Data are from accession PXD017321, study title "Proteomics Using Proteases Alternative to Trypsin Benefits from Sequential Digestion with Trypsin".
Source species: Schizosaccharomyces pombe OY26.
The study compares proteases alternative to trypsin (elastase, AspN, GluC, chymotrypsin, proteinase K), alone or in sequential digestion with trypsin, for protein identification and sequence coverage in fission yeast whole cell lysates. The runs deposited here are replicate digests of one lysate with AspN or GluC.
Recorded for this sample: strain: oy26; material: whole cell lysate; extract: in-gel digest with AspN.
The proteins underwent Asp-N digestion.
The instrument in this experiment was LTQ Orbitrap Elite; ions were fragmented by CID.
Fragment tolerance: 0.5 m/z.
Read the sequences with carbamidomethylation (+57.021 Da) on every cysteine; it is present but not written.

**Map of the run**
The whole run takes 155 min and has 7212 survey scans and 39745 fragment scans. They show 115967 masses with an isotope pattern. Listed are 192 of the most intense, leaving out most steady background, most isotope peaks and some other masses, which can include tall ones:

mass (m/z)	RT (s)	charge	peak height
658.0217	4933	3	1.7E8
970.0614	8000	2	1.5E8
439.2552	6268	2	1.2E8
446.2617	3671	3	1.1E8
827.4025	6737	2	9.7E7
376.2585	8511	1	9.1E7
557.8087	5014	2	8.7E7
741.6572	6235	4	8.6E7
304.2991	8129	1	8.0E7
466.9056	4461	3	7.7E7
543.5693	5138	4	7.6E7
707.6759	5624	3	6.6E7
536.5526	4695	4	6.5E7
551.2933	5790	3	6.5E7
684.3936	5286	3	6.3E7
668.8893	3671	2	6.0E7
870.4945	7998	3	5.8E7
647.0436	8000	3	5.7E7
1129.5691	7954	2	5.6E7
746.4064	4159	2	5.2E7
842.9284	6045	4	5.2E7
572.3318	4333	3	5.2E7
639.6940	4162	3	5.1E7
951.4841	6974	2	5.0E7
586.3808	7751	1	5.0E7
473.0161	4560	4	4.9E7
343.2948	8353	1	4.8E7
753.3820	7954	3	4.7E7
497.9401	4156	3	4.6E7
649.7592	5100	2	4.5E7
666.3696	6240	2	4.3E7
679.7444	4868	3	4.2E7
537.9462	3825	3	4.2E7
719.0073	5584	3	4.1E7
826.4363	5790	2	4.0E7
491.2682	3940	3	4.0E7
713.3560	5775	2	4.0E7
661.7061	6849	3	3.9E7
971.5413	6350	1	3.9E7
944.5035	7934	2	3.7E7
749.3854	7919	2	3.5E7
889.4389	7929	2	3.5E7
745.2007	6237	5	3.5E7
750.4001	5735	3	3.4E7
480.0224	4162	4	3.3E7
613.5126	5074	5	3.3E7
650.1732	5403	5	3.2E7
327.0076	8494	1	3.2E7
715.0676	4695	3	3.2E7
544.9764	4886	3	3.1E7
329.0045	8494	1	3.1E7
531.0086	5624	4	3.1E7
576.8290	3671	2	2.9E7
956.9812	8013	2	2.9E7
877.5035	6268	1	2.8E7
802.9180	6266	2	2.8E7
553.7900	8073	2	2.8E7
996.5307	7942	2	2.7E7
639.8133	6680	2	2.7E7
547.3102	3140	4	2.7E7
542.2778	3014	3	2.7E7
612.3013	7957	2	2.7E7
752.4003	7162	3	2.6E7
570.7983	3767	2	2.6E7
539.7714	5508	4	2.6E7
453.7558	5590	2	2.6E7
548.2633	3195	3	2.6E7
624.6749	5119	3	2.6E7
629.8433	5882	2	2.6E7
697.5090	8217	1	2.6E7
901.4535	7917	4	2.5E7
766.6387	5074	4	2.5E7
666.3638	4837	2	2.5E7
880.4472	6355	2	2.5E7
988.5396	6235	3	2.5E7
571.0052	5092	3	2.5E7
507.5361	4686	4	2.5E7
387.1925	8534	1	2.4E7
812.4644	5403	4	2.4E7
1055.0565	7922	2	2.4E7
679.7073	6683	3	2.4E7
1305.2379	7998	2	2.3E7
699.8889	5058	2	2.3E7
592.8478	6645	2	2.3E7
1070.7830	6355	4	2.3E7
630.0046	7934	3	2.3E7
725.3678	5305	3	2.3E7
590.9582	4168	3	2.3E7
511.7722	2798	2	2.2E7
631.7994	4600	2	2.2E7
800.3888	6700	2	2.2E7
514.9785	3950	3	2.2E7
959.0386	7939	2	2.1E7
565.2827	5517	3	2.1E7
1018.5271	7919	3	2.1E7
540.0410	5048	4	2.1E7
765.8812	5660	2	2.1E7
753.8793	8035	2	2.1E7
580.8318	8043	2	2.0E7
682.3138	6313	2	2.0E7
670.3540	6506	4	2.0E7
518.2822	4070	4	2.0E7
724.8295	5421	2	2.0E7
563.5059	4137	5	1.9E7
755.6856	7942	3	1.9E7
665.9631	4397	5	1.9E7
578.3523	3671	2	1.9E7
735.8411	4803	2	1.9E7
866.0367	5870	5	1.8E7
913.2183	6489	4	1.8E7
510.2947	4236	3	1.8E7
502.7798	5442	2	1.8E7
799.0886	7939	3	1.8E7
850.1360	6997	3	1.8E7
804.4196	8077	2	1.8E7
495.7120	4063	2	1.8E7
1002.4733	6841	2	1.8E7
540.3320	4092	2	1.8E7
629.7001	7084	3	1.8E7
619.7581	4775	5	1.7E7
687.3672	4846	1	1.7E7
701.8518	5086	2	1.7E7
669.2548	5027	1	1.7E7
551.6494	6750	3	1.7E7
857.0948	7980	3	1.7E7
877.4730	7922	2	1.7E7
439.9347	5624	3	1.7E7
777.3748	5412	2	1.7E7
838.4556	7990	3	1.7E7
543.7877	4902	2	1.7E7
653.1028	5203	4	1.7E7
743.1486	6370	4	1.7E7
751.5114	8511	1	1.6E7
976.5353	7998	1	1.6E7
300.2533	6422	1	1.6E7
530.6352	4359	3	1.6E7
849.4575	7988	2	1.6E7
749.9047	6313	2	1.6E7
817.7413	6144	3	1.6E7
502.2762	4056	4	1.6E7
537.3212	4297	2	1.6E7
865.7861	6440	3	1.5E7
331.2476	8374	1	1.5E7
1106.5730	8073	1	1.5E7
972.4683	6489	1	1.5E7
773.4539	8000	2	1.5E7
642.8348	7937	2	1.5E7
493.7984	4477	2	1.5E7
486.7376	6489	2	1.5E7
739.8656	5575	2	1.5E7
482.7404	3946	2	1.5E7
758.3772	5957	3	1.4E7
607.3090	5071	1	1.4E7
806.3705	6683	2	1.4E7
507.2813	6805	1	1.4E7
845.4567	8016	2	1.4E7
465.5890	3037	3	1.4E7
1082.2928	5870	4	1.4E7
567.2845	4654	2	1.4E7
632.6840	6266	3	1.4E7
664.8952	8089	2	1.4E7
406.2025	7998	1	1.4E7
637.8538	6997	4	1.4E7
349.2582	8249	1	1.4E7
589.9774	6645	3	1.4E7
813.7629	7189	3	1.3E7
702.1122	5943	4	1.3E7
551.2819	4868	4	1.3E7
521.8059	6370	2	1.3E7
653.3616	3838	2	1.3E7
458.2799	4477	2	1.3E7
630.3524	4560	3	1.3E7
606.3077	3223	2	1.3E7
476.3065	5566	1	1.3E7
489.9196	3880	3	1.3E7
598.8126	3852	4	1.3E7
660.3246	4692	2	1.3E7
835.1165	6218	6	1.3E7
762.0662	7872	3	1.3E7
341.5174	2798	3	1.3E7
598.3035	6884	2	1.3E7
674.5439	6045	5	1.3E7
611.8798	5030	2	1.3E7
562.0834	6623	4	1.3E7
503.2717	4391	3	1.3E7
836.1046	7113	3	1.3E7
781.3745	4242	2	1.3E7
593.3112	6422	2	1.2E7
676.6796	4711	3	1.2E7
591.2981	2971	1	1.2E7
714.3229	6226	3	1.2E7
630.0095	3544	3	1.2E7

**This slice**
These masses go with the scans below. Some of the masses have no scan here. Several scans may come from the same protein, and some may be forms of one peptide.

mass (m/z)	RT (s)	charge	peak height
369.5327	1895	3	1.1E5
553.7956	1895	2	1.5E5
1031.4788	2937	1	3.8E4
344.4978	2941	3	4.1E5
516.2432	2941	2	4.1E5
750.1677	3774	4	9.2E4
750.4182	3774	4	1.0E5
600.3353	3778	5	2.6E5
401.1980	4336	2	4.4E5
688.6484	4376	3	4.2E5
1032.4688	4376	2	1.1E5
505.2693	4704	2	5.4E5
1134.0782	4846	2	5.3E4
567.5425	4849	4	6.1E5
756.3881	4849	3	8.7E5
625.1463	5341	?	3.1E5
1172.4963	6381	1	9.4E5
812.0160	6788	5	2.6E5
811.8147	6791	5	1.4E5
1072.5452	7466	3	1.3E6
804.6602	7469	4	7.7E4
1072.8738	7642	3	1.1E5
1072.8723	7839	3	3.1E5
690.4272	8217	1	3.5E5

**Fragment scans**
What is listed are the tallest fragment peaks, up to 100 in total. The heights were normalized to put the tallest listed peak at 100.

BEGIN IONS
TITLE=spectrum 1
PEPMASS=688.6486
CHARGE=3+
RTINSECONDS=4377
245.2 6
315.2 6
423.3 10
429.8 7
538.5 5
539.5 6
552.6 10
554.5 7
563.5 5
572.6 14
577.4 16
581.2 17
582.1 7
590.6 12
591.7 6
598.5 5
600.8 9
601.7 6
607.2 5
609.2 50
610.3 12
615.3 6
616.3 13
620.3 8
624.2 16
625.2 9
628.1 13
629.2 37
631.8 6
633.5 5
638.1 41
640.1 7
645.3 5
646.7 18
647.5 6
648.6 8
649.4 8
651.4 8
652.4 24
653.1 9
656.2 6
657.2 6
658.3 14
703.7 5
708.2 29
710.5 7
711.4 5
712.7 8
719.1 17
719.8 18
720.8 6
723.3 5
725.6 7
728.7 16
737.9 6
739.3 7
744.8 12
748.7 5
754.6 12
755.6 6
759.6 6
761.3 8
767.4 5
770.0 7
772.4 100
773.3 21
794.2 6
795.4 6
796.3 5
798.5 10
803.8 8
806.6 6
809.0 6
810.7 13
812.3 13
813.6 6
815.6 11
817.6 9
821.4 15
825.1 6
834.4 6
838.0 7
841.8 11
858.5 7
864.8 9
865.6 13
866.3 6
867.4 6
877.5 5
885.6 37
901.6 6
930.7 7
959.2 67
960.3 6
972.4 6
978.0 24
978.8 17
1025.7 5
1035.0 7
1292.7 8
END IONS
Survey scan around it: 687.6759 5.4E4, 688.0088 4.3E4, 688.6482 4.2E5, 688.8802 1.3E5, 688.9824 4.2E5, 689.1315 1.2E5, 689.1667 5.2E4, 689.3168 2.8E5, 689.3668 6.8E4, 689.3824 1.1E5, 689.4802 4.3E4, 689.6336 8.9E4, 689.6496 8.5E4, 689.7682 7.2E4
Assignment: DFTRGNGTGGESIYGEKFE
Posterior probability: 0.99
Other candidates: none found
Source protein: 40 kDa peptidyl-prolyl cis-trans isomerase (wis2, Q11004)
Fragment annotation: 772.4 y6+ | 959.2 b18++ | 609.2 y5+ | 638.1 b13-H2O++ | 885.6 y7+ or b17++ | 773.3 y6+ isotope | 646.7 b13++ | 728.7 b14++ | 577.4 b5+ | 821.4 b16++ or a8+ | 744.8 y14++ | 590.6 b12++ | 610.3 y5+ isotope | 423.3 y3+ | 1292.7 b13+ | 245.2 b2-H2O+ | 901.6 y17++ | 972.4 y8+

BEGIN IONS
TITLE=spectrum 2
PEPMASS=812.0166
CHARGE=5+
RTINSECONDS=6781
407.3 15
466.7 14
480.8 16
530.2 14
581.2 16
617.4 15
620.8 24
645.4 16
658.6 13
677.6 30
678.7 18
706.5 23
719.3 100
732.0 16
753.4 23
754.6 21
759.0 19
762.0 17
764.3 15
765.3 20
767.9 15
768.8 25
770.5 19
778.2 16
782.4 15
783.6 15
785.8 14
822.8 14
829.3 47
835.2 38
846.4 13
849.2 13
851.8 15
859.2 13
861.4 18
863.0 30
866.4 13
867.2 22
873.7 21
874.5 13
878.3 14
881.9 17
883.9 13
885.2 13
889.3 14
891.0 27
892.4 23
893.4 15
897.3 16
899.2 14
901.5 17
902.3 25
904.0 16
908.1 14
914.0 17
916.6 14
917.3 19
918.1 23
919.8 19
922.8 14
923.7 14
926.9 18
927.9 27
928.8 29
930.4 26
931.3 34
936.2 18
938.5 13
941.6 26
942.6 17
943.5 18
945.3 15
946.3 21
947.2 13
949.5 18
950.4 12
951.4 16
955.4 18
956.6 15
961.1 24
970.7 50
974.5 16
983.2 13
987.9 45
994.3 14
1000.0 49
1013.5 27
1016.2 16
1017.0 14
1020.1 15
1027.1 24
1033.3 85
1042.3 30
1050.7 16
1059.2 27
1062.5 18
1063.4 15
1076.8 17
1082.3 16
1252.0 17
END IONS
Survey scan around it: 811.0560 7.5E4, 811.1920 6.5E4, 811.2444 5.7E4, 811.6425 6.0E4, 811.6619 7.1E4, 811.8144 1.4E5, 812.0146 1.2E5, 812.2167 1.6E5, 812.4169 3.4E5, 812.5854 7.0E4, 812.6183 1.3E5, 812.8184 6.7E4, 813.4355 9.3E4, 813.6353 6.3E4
Assignment: DYLRQHFVSCRPWNLGSGTGSTVFQVLNAFSKAVGR picked at isotope +1
Posterior probability: 0.98
Other candidates: none found
Source protein: UDP-glucose 4-epimerase uge1 (uge1, Q9Y7X5)
Fragment annotation: 1000.0 y28+++ | 835.2 y8+ | 863.0 y16++ | 1042.3 y21++ | 1013.5 y20++ | 941.6 y18++ | 949.5 y9+ | 1062.5 y10+ | 617.4 y6+ | 1063.4 y10+ isotope | 950.4 y9+ isotope

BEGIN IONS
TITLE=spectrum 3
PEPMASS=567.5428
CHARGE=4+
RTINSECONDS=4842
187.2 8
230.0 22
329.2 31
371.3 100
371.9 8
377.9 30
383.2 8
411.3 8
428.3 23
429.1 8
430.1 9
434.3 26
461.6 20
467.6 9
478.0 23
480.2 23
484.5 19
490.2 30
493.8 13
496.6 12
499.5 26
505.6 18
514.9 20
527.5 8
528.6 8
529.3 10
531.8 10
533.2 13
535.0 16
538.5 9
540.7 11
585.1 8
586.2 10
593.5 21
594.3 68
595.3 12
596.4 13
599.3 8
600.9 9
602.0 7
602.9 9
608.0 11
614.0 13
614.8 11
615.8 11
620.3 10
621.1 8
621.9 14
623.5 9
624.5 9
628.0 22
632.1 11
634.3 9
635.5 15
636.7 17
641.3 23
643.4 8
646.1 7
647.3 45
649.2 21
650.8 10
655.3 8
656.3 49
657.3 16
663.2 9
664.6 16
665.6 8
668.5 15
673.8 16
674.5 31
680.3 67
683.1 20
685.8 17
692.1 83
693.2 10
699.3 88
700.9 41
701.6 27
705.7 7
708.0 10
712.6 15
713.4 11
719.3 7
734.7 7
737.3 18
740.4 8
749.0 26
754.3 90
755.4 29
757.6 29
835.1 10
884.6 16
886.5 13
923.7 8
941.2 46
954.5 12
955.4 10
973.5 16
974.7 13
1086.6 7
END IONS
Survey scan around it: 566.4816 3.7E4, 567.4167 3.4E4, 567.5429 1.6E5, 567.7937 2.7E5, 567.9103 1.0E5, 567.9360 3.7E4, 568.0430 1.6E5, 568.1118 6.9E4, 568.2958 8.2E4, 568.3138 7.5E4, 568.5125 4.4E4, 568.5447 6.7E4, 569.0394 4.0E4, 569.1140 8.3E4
Assignment: DNVVPKTVKNFASLCNGFEK
Posterior probability: 0.99
Other candidates: none found
Source protein: 40 kDa peptidyl-prolyl cis-trans isomerase (wis2, Q11004)
Fragment annotation: 754.3 y6+ | 692.1 b13-H2O++ | 594.3 y5+ | 680.3 y18+++ | 647.3 y17+++ | 700.9 b13++ | 329.2 b3+ | 377.9 b7++ or y6++ | 755.4 y6+ isotope | 757.6 b14++ or y13++ | 434.3 y7++ | 480.2 y4+ | 428.3 b4+ | 230.0 b2+ | 737.3 y6-NH3+ | 621.9 b11++ | 595.3 y5+ isotope | 954.5 y8+ | 708.0 y12++ or b19+++ | 411.3 b4-NH3+ | 429.1 b4+ isotope

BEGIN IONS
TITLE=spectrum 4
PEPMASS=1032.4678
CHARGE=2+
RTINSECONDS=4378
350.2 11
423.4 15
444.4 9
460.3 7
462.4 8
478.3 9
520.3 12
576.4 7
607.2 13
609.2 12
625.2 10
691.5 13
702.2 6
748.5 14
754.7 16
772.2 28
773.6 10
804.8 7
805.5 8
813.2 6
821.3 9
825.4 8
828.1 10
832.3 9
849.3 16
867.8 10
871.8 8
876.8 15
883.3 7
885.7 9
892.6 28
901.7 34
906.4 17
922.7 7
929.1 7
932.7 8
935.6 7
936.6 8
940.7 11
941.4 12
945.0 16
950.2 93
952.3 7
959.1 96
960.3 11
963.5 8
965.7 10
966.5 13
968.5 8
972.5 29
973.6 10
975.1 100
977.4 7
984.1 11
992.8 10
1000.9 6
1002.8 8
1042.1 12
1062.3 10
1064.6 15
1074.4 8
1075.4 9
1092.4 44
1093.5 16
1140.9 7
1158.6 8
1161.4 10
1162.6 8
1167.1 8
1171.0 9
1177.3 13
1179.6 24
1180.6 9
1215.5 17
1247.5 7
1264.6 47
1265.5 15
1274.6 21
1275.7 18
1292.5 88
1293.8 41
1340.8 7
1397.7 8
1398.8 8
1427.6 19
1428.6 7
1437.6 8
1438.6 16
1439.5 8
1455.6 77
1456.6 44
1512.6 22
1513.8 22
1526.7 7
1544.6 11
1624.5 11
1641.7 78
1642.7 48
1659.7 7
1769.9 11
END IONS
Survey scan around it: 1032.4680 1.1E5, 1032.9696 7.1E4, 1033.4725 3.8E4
The same neutral mass as scan 1, in a different charge state and at about the same time. The peaks in common include that scan's b13+, b18++, y5+, y6+, y8+ and y17++.
Assignment: DFTRGNGTGGESIYGEKFE
Posterior probability: 0.99
Other candidates: none found
Source protein: 40 kDa peptidyl-prolyl cis-trans isomerase (wis2, Q11004)
Fragment annotation: 975.1 y18++ | 959.1 b18++ | 1292.5 b13+ | 1641.7 b16+ | 1455.6 b14+ | 1642.7 b16+ isotope | 1092.4 b11+ | 1456.6 b14+ isotope | 901.7 y17++ | 972.5 y8+ | 772.2 y6+ | 1179.6 b12+ | 1513.8 b15+ isotope | 1512.6 b15+ | 1274.6 b13-H2O+ | 1427.6 a14+ | 1275.7 b13-H2O+ isotope | 1215.5 y11+ | 906.4 b9+ | 1438.6 b14-NH3+ | 849.3 b8+ | 1093.5 b11+ isotope | 609.2 y5+ | 520.3 b4+ | 1624.5 b16-NH3+ | 1544.6 y15+ | 1769.9 b17+ | 973.6 y8+ isotope | 1161.4 b12-H2O+ | 1180.6 b12+ isotope | 1075.4 b11-NH3+ | 832.3 b8-NH3+ | 821.3 a8+ or b16++ | 1074.4 b11-H2O+ | 1162.6 b12-H2O+ isotope | 1437.6 b14-H2O+ | 1158.6 y10+ | 963.5 b10+ | 1439.5 b14-NH3+ isotope | 1526.7 y15-H2O+

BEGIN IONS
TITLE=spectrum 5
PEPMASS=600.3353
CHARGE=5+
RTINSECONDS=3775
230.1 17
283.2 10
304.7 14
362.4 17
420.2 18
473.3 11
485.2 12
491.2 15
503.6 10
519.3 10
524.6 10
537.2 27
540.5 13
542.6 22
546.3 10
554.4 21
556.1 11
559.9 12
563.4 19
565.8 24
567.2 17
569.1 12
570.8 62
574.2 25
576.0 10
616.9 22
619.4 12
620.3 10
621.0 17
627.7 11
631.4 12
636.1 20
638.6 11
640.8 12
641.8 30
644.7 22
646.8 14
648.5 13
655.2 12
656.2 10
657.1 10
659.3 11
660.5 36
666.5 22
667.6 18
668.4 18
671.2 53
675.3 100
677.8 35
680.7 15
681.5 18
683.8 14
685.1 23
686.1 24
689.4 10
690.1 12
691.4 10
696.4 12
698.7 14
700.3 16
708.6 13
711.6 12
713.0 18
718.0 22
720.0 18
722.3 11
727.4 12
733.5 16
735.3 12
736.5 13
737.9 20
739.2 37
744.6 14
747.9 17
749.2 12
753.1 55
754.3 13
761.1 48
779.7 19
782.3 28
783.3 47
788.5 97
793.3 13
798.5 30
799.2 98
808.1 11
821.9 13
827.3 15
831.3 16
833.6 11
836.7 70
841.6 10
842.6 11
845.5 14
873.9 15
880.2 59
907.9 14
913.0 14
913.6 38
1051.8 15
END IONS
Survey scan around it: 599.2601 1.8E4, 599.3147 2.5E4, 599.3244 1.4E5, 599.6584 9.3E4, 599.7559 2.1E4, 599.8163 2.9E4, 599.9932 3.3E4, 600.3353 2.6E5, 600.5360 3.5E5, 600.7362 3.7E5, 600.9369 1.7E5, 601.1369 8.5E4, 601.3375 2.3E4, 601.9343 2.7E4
Assignment: DGKHVVFGKVIQGKSTVRTIENLETKN
Posterior probability: 0.98
Other candidates: none found
Source protein: 40 kDa peptidyl-prolyl cis-trans isomerase (wis2, Q11004)
Fragment annotation: 799.2 b22+++ | 788.5 y21+++ | 836.7 b23+++ or y15-H2O++ | 753.1 y13++ | 761.1 b21+++ | 783.3 b7+ | 677.8 y18+++ | 537.2 b5+ | 362.4 y3+ | 491.2 y4+ | 845.5 y15++ | 841.6 b16++

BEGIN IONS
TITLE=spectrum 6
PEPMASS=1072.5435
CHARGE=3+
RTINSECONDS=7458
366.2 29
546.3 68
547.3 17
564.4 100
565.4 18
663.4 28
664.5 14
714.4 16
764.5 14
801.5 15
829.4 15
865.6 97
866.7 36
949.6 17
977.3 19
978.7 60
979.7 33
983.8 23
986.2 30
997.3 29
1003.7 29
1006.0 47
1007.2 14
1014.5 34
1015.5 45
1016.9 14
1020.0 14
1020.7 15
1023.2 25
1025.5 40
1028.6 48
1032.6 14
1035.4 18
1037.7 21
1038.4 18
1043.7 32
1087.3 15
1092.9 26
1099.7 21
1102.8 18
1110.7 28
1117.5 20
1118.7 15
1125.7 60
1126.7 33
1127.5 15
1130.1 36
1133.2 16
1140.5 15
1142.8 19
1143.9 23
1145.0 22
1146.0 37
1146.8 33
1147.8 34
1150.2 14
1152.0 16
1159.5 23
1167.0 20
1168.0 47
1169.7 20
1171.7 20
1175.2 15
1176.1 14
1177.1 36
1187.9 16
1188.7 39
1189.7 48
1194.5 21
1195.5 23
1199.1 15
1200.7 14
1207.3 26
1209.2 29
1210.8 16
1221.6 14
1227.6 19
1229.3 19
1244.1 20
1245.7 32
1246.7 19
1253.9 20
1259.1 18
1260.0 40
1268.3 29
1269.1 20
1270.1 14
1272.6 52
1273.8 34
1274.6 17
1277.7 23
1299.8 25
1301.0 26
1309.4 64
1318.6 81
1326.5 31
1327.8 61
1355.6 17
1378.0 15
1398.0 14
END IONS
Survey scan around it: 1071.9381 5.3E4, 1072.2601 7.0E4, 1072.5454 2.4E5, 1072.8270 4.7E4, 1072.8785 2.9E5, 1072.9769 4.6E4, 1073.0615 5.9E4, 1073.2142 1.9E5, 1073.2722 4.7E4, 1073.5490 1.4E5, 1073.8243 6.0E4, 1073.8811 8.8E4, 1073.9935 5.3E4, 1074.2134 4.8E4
Assignment: DKPFLLSMANAGPNTNGSQFFITTVPTPHL
Posterior probability: 0.99
Other candidates: none found
Source protein: 40 kDa peptidyl-prolyl cis-trans isomerase (wis2, Q11004)
Fragment annotation: 564.4 y5+ | 865.6 y8+ | 978.7 y9+ | 1125.7 y10+ | 1272.6 y11+ | 1188.7 b11+ | 866.7 y8+ isotope | 1273.8 y11+ isotope | 1014.5 y19++ | 979.7 y9+ isotope | 1126.7 y10+ isotope | 1245.7 b12+ | 986.2 y18++ | 1268.3 b24-H2O++ | 366.2 y3+ | 663.4 y6+ | 1099.7 b10-H2O+ | 1171.7 b11-NH3+ | 1142.8 y22++ | 1246.7 b12+ isotope | 565.4 y5+ isotope | 801.5 b7+ | 664.5 y6+ isotope | 764.5 y7+

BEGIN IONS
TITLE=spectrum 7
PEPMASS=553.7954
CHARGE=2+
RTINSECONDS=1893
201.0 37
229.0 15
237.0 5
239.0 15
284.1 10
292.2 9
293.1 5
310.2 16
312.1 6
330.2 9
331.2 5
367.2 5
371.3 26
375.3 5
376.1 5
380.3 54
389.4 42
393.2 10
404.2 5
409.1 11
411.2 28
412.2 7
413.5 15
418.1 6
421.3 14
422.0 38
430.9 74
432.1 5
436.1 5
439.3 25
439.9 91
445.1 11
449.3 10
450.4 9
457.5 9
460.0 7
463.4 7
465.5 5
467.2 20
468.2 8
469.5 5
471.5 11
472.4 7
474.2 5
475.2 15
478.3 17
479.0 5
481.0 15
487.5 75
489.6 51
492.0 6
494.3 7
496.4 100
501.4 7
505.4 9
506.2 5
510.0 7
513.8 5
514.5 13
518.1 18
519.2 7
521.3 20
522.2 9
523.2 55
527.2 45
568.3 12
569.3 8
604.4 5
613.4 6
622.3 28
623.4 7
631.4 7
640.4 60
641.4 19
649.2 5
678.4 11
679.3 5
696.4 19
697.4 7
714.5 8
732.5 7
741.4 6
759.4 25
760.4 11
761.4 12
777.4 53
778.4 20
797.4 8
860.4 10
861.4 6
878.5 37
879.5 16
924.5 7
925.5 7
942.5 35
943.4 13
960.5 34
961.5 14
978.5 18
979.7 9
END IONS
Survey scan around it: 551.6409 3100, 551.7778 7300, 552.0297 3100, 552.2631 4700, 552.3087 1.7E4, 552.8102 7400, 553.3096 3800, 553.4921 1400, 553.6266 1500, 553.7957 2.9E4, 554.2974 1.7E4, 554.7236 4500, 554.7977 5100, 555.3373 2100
Assignment: DLTHTKTYK
Posterior probability: 0.99
Other candidates: none found
Source protein: UDP-glucose 4-epimerase uge1 (uge1, Q9Y7X5)
Fragment annotation: 496.4 y8++ | 439.9 y7++ | 640.4 y5+ | 777.4 y6+ | 389.4 y6++ | 201.0 a2+ | 878.5 y7+ | 942.5 b8-H2O+ | 960.5 b8+ | 411.2 y3+ | 622.3 y5-H2O+ | 759.4 y6-H2O+ | 778.4 y6+ isotope | 521.3 y4-H2O+ | 467.2 b4+ | 641.4 y5+ isotope | 696.4 b6+ | 310.2 y2+ | 879.5 y7+ isotope | 229.0 b2+ | 961.5 b8+ isotope | 943.4 b8-H2O+ isotope | 568.3 b5+ | 678.4 b6-H2O+ | 393.2 y3-H2O+ | 449.3 b4-H2O+ | 860.4 y7-H2O+ | 292.2 y2-H2O+ | 330.2 b3+ | 522.2 y4-H2O+ isotope | 468.2 b4+ isotope | 797.4 b7+ | 697.4 b6+ isotope | 412.2 y3+ isotope | 312.1 b3-H2O+

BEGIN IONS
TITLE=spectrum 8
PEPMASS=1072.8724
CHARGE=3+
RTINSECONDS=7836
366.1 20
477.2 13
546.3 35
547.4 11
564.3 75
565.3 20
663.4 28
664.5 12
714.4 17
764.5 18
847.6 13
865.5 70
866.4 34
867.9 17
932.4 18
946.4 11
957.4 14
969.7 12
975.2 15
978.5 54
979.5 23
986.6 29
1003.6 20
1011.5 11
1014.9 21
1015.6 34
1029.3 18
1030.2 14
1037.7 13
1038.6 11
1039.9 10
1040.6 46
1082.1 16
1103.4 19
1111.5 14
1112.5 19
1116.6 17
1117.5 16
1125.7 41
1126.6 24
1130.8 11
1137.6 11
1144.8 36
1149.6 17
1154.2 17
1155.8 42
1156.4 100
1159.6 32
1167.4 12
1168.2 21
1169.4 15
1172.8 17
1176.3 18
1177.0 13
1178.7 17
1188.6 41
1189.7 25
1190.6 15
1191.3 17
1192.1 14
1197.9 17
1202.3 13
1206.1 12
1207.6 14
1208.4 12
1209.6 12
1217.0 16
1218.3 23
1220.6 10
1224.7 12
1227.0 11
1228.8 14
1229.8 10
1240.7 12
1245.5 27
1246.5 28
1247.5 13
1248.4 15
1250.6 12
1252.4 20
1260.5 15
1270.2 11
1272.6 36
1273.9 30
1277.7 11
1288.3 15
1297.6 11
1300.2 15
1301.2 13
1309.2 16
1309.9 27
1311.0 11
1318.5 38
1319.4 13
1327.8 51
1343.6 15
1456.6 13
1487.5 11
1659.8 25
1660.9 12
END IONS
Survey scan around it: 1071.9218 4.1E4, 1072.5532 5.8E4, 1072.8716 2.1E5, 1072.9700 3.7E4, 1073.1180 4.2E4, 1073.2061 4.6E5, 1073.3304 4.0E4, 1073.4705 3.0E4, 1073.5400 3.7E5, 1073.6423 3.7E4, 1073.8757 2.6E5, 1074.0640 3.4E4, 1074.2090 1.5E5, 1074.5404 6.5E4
Compared with scan 6, the neutral mass is about 0.99 Da heavier. Recurring here: scan 6's y6+, y7+, y8+, y9+, y10+, y11+, y18++ and y19++.
Assignment: DKPFLLSMANAGPNTN(deam)GSQFFITTVPTPHL
Posterior probability: 0.85
Other candidates: DKPFLLSMANAGPNTNGSQ(deam)FFITTVPTPHL (confidence 0.05)
Same sequence; the site is what is uncertain.
Source protein: 40 kDa peptidyl-prolyl cis-trans isomerase (wis2, Q11004)
Fragment annotation for the first candidate: 564.3 y5+ | 865.5 y8+ | 978.5 y9+ | 1188.6 b11+ | 1125.7 y10+ | 1272.6 y11+ | 546.3 y5-H2O+ | 866.4 y8+ isotope | 986.6 y18++ | 663.4 y6+ | 1245.5 b12+ | 1659.8 y15+ | 1189.7 b11+ isotope | 1126.6 y10+ isotope | 1218.3 b23-H2O++ | 979.5 y9+ isotope | 1014.9 y19++ | 366.1 y3+ | 1252.4 y24++ | 565.3 y5+ isotope | 764.5 y7+ | 932.4 b8+ | 714.4 b6+ | 1456.6 b14+ | 1177.0 b22++ | 1660.9 y15+ isotope | 664.5 y6+ isotope | 547.4 y5-H2O+ isotope | 1277.7 b24++

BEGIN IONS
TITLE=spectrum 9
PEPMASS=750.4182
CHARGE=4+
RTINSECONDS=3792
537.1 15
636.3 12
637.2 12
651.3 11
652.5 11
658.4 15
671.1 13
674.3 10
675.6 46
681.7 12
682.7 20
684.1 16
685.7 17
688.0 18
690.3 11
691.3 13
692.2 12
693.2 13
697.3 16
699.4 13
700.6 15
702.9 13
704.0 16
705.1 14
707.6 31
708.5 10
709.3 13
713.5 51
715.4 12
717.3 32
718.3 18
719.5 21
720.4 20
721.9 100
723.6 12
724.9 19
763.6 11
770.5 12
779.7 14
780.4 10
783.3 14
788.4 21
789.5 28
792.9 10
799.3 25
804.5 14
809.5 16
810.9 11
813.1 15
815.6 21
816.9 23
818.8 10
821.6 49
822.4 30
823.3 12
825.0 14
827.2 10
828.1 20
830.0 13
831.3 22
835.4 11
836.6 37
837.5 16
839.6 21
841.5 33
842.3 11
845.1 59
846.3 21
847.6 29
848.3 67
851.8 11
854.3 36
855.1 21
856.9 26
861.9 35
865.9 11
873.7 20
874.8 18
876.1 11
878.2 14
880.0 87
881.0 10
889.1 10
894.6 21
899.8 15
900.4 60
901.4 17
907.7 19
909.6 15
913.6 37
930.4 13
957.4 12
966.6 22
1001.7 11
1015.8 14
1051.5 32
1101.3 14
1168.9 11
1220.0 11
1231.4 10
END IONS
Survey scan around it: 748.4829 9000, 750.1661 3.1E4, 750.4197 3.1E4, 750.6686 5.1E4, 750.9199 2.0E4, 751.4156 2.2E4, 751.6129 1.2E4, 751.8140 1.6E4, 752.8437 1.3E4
Assignment: DGKHVVFGKVIQGKSTVRTIENLETKN picked at isotope +1
Posterior probability: 0.98
Other candidates: none found
Source protein: 40 kDa peptidyl-prolyl cis-trans isomerase (wis2, Q11004)
Fragment annotation: 836.6 b23+++ or y15-H2O++ | 854.3 y23+++ | 841.5 b16++ | 909.6 y16++ | 1015.8 y18++ | 783.3 b7+ | 636.3 b6+ | 1231.4 y22++

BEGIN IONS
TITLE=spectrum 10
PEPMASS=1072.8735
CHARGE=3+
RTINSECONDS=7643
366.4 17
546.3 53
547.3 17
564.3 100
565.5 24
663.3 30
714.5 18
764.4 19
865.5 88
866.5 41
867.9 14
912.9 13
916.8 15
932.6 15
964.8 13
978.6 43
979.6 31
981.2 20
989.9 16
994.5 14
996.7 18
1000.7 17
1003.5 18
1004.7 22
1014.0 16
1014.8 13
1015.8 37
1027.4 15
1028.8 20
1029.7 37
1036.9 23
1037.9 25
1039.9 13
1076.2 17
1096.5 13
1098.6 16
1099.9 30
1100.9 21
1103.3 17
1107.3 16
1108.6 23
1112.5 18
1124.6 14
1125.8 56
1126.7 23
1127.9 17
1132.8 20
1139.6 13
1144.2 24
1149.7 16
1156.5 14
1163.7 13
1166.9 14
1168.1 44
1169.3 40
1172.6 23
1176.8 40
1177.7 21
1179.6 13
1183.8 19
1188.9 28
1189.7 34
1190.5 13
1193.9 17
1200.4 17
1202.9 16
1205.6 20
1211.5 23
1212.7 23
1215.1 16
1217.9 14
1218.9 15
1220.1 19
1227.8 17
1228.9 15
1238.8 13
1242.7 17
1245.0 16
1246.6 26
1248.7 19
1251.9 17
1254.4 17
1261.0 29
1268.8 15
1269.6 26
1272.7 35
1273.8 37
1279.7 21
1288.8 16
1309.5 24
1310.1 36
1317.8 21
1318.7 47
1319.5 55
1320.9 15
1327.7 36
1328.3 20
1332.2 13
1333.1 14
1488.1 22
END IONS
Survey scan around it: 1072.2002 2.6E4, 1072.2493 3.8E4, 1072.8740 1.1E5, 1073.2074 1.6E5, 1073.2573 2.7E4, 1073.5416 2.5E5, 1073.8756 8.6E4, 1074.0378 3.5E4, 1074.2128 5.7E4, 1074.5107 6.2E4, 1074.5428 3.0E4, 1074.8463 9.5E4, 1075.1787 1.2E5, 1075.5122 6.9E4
Assignment: DKPFLLSMANAGPNTN(deam)GSQFFITTVPTPHL
Posterior probability: 0.45
Other candidates: DKPFLLSMAN(deam)AGPNTNGSQFFITTVPTPHL (confidence 0.30); DKPFLLSMANAGPN(deam)TNGSQFFITTVPTPHL (confidence 0.10)
Same sequence; the site is what is uncertain.
Source protein: 40 kDa peptidyl-prolyl cis-trans isomerase (wis2, Q11004), if the peptide is right
Fragment annotation for the first candidate: 564.3 y5+ | 865.5 y8+ | 1125.8 y10+ | 546.3 y5-H2O+ | 978.6 y9+ | 866.5 y8+ isotope | 1176.8 b22++ | 1272.7 y11+ | 979.6 y9+ isotope | 663.3 y6+ | 565.5 y5+ isotope | 1126.7 y10+ isotope | 764.4 y7+ | 1003.5 b9+ | 714.5 b6+ | 547.3 y5-H2O+ isotope | 1268.8 b24-H2O++ | 932.6 b8+

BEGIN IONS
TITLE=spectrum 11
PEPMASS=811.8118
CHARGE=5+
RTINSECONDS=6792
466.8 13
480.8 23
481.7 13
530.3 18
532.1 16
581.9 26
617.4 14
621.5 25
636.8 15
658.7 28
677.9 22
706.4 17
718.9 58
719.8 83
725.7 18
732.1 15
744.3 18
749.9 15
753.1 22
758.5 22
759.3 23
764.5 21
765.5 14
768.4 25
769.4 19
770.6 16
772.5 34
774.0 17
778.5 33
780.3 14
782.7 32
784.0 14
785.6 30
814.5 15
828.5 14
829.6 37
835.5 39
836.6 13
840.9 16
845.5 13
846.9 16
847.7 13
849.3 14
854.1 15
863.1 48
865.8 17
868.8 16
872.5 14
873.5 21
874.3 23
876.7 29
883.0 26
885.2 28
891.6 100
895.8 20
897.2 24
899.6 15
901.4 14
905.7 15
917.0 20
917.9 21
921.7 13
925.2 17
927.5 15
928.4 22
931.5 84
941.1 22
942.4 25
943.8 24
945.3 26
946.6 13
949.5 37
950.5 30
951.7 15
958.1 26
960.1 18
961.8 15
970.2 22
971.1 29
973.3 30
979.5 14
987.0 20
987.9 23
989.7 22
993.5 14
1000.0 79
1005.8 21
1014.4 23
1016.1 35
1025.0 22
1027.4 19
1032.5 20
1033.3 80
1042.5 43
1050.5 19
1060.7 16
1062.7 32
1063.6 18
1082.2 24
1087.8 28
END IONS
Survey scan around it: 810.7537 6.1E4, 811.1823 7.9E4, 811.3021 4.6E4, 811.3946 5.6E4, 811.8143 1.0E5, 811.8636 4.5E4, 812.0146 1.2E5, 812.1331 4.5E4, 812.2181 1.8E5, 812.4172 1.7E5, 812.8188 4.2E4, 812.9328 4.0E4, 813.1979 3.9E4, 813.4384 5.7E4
Assignment: DYLRQHFVSCRPWNLGSGTGSTVFQVLNAFSKAVGR
Posterior probability: 0.98
Other candidates: none found
Source protein: UDP-glucose 4-epimerase uge1 (uge1, Q9Y7X5)
Fragment annotation: 1000.0 y28+++ | 1042.5 y21++ or b8-NH3+ | 835.5 y8+ | 949.5 y9+ | 1062.7 y10+ | 1087.8 b18++ | 970.2 y19++ | 764.5 y7+ | 1063.6 y10+ isotope | 617.4 y6+ | 836.6 y8+ isotope

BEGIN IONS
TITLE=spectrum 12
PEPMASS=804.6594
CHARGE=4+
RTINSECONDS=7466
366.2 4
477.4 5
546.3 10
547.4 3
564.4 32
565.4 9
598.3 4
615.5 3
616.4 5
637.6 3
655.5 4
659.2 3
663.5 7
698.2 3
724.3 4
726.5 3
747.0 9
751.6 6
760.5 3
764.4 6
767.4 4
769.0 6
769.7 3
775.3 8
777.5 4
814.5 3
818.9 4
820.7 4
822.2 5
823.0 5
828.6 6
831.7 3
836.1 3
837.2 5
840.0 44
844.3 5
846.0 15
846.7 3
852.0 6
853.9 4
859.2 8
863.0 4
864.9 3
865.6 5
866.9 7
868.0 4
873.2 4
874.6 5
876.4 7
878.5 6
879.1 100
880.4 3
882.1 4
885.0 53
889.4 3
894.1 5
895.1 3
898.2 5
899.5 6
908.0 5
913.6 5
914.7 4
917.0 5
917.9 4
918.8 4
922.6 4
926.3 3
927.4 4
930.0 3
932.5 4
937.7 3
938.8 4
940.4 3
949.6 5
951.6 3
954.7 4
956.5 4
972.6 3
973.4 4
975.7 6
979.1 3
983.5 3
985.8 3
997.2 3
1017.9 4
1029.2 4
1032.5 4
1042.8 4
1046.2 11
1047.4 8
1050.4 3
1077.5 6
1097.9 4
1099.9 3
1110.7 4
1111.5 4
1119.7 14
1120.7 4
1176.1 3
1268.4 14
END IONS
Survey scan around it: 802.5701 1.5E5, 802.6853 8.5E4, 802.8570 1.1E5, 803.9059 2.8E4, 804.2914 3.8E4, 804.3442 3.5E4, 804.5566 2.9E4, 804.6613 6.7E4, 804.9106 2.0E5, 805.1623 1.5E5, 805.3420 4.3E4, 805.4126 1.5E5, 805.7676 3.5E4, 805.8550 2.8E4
Same neutral mass as scan 6, in a different charge state and at about the same time. Shared peaks include that scan's y3+, y5+, y6+, y7+ and y8+.
Assignment: DKPFLLSMANAGPNTNGSQFFITTVPTPHL
Posterior probability: 0.99
Other candidates: none found
Source protein: 40 kDa peptidyl-prolyl cis-trans isomerase (wis2, Q11004)
Fragment annotation: 564.4 y5+ | 1268.4 b24-H2O++ | 1119.7 b21++ | 1046.2 b20++ | 546.3 y5-H2O+ | 565.4 y5+ isotope | 663.5 y6+ | 764.4 y7+ | 865.6 y8+ | 932.5 b8+ | 366.2 y3+ | 547.4 y5-H2O+ isotope

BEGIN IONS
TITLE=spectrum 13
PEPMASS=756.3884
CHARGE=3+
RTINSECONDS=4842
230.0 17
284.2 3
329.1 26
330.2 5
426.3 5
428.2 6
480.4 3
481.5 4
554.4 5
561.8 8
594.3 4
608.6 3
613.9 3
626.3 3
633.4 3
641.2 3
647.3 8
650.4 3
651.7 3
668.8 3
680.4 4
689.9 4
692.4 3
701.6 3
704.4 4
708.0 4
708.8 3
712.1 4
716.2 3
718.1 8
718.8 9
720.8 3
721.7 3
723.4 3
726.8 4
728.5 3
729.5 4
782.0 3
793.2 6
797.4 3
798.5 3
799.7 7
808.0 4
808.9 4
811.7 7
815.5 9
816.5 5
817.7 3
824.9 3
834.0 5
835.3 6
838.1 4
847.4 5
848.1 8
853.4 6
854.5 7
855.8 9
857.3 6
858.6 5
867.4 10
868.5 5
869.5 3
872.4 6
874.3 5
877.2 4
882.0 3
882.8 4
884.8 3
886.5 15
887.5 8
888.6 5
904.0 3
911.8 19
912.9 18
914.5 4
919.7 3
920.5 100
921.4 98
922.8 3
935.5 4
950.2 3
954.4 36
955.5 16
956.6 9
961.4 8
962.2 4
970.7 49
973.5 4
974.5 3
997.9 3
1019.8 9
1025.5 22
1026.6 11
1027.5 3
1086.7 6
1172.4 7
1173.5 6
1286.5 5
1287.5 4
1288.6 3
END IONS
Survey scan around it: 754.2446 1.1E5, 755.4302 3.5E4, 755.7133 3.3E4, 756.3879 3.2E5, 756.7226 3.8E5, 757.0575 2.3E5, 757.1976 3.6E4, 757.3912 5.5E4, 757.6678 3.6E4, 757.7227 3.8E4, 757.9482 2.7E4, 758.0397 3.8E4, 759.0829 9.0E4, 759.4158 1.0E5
Same neutral mass as scan 3, at another charge and at about the same time. Recurring here: that scan's b2+, b3+, b4+, y5+ and y8+.
Assignment: DNVVPKTVKNFASLCNGFEK
Posterior probability: 0.99
Other candidates: none found
Source protein: 40 kDa peptidyl-prolyl cis-trans isomerase (wis2, Q11004)
Fragment annotation: 920.5 y16++ | 954.4 y8+ | 329.1 b3+ | 1025.5 y9+ | 230.0 b2+ | 955.5 y8+ isotope | 1026.6 y9+ isotope | 867.4 y7+ | 1019.8 y18++ | 428.2 b4+ | 853.4 b8+ | 868.5 y7+ isotope | 1286.5 y11+ | 808.0 y14++ | 594.3 y5+ | 1287.5 y11+ isotope

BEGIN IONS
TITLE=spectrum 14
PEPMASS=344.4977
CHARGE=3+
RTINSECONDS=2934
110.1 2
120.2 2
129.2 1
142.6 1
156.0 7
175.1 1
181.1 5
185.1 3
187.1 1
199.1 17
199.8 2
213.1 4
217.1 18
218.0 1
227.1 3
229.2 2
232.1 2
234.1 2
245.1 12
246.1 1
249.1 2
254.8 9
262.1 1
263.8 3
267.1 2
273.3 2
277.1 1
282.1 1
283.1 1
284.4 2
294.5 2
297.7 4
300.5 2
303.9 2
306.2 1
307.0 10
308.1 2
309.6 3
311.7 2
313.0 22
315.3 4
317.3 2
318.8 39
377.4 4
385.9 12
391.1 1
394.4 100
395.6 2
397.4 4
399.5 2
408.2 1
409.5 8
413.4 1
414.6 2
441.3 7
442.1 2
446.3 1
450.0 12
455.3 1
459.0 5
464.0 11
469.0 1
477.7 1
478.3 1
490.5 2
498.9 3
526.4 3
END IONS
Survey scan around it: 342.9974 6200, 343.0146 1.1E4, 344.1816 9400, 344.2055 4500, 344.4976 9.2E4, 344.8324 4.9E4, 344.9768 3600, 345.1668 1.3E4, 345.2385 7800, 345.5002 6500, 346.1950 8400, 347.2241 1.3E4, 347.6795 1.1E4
Assignment: DENFELKH
Posterior probability: 0.99
Other candidates: none found
Source protein: 40 kDa peptidyl-prolyl cis-trans isomerase (wis2, Q11004)
Fragment annotation: 394.4 y6++ | 217.1 a2+ | 199.1 y3++ | 450.0 y7-H2O++ | 245.1 b2+ | 254.8 y4-H2O++ | 156.0 y1+ | 459.0 y7++ | 397.4 y3+ | 526.4 y4+ | 263.8 y4++ | 284.4 y2+ | 120.2 Imm-F

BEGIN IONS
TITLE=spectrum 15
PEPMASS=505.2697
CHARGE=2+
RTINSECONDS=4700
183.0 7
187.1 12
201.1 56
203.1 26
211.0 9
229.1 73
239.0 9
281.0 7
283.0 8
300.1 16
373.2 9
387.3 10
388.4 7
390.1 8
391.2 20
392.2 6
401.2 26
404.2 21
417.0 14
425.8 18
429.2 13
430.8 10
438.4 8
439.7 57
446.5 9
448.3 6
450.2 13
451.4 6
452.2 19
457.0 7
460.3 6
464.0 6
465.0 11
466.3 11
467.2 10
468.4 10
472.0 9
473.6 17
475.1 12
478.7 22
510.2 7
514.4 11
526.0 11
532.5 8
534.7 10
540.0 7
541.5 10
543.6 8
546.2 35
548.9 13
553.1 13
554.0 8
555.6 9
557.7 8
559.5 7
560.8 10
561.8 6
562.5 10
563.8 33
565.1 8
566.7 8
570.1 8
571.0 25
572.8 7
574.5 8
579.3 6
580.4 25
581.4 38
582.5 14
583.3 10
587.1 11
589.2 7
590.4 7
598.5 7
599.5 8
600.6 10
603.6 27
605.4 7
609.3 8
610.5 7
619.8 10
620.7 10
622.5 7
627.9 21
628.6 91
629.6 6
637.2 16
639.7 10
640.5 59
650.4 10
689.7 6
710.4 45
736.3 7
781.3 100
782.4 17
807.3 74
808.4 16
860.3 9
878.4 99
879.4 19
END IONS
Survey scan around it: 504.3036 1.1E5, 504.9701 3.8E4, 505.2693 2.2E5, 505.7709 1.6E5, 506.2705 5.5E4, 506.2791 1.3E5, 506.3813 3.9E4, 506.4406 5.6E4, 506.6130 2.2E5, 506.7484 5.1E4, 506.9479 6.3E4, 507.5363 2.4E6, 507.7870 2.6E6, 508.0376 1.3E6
Assignment: DLAEAHVAAL
Posterior probability: 0.99
Other candidates: none found
Source protein: UDP-glucose 4-epimerase uge1 (uge1, Q9Y7X5)
Fragment annotation: 781.3 y8+ | 878.4 b9+ | 807.3 b8+ | 229.1 b2+ | 439.7 b9++ | 201.1 a2+ | 710.4 y7+ | 581.4 y6+ | 203.1 y2+ | 401.2 a4+ | 391.2 y8++ | 879.4 b9+ isotope | 782.4 y8+ isotope | 808.4 b8+ isotope | 637.2 b6+ | 300.1 b3+ | 582.5 y6+ isotope | 429.2 b4+ | 211.0 b2-H2O+ | 373.2 y4+ | 736.3 b7+ | 510.2 y5+

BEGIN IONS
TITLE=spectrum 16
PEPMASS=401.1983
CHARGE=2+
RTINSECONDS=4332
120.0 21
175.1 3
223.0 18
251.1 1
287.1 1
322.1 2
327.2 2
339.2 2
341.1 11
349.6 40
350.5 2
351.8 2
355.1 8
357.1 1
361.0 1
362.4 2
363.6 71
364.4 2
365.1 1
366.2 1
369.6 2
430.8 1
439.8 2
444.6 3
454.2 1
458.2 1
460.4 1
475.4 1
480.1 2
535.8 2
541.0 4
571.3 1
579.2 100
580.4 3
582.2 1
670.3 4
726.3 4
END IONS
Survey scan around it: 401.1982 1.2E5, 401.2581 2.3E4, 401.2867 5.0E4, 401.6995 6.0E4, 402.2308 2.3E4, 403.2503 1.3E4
Assignment: DHLNVFG
Posterior probability: 0.75
Other candidates: HLNDVFG (confidence 0.25)
Different peptides fit this precursor.
Source protein: UDP-glucose 4-epimerase uge1 (uge1, Q9Y7X5), if the peptide is right
Fragment annotation for the first candidate: 579.2 b5+ | 363.6 b6++ | 120.0 Imm-F | 223.0 y2+ | 355.1 b6-NH3++ or b6-H2O++ | 726.3 b6+ | 580.4 b5+ isotope | 480.1 b4+

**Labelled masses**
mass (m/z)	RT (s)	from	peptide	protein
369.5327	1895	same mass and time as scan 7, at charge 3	DLTHTKTYK	uge1
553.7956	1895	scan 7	DLTHTKTYK	uge1
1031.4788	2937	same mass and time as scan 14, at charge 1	DENFELKH	wis2
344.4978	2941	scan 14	DENFELKH	wis2
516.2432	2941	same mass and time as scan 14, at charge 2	DENFELKH	wis2
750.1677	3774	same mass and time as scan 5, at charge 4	DGKHVVFGKVIQGKSTVRTIENLETKN	wis2
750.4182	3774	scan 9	DGKHVVFGKVIQGKSTVRTIENLETKN picked at isotope +1	wis2
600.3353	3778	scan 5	DGKHVVFGKVIQGKSTVRTIENLETKN	wis2
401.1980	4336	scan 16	DHLNVFG (uncertain)	uge1, if the peptide is right
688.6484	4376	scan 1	DFTRGNGTGGESIYGEKFE	wis2
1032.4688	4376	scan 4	DFTRGNGTGGESIYGEKFE	wis2
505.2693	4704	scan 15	DLAEAHVAAL	uge1
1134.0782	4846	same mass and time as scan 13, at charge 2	DNVVPKTVKNFASLCNGFEK	wis2
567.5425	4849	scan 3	DNVVPKTVKNFASLCNGFEK	wis2
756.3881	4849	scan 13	DNVVPKTVKNFASLCNGFEK	wis2
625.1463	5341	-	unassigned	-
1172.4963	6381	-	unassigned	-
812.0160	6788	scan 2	DYLRQHFVSCRPWNLGSGTGSTVFQVLNAFSKAVGR picked at isotope +1	uge1
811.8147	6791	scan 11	DYLRQHFVSCRPWNLGSGTGSTVFQVLNAFSKAVGR	uge1
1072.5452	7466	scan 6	DKPFLLSMANAGPNTNGSQFFITTVPTPHL	wis2
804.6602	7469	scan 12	DKPFLLSMANAGPNTNGSQFFITTVPTPHL	wis2
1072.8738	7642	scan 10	DKPFLLSMANAGPNTN(deam)GSQFFITTVPTPHL (only a guess)	wis2, if the peptide is right
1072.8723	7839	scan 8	DKPFLLSMANAGPNTN(deam)GSQFFITTVPTPHL (site uncertain)	wis2
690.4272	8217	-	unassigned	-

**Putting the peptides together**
- Scans 1, 3, 4, 5, 6, 8, 9, 12, 13 and 14: 5 peptides of 40 kDa peptidyl-prolyl cis-trans isomerase (wis2, Q11004). These scans cover residues 25-44 and 69-152 of its 356 residues. Scan 10 may belong here too.
- Scans 2, 7, 11 and 15: 3 peptides of UDP-glucose 4-epimerase uge1 (uge1, Q9Y7X5). These scans cover residues 247-292 and 347-355 of its 355 residues. Scan 16 may belong here too.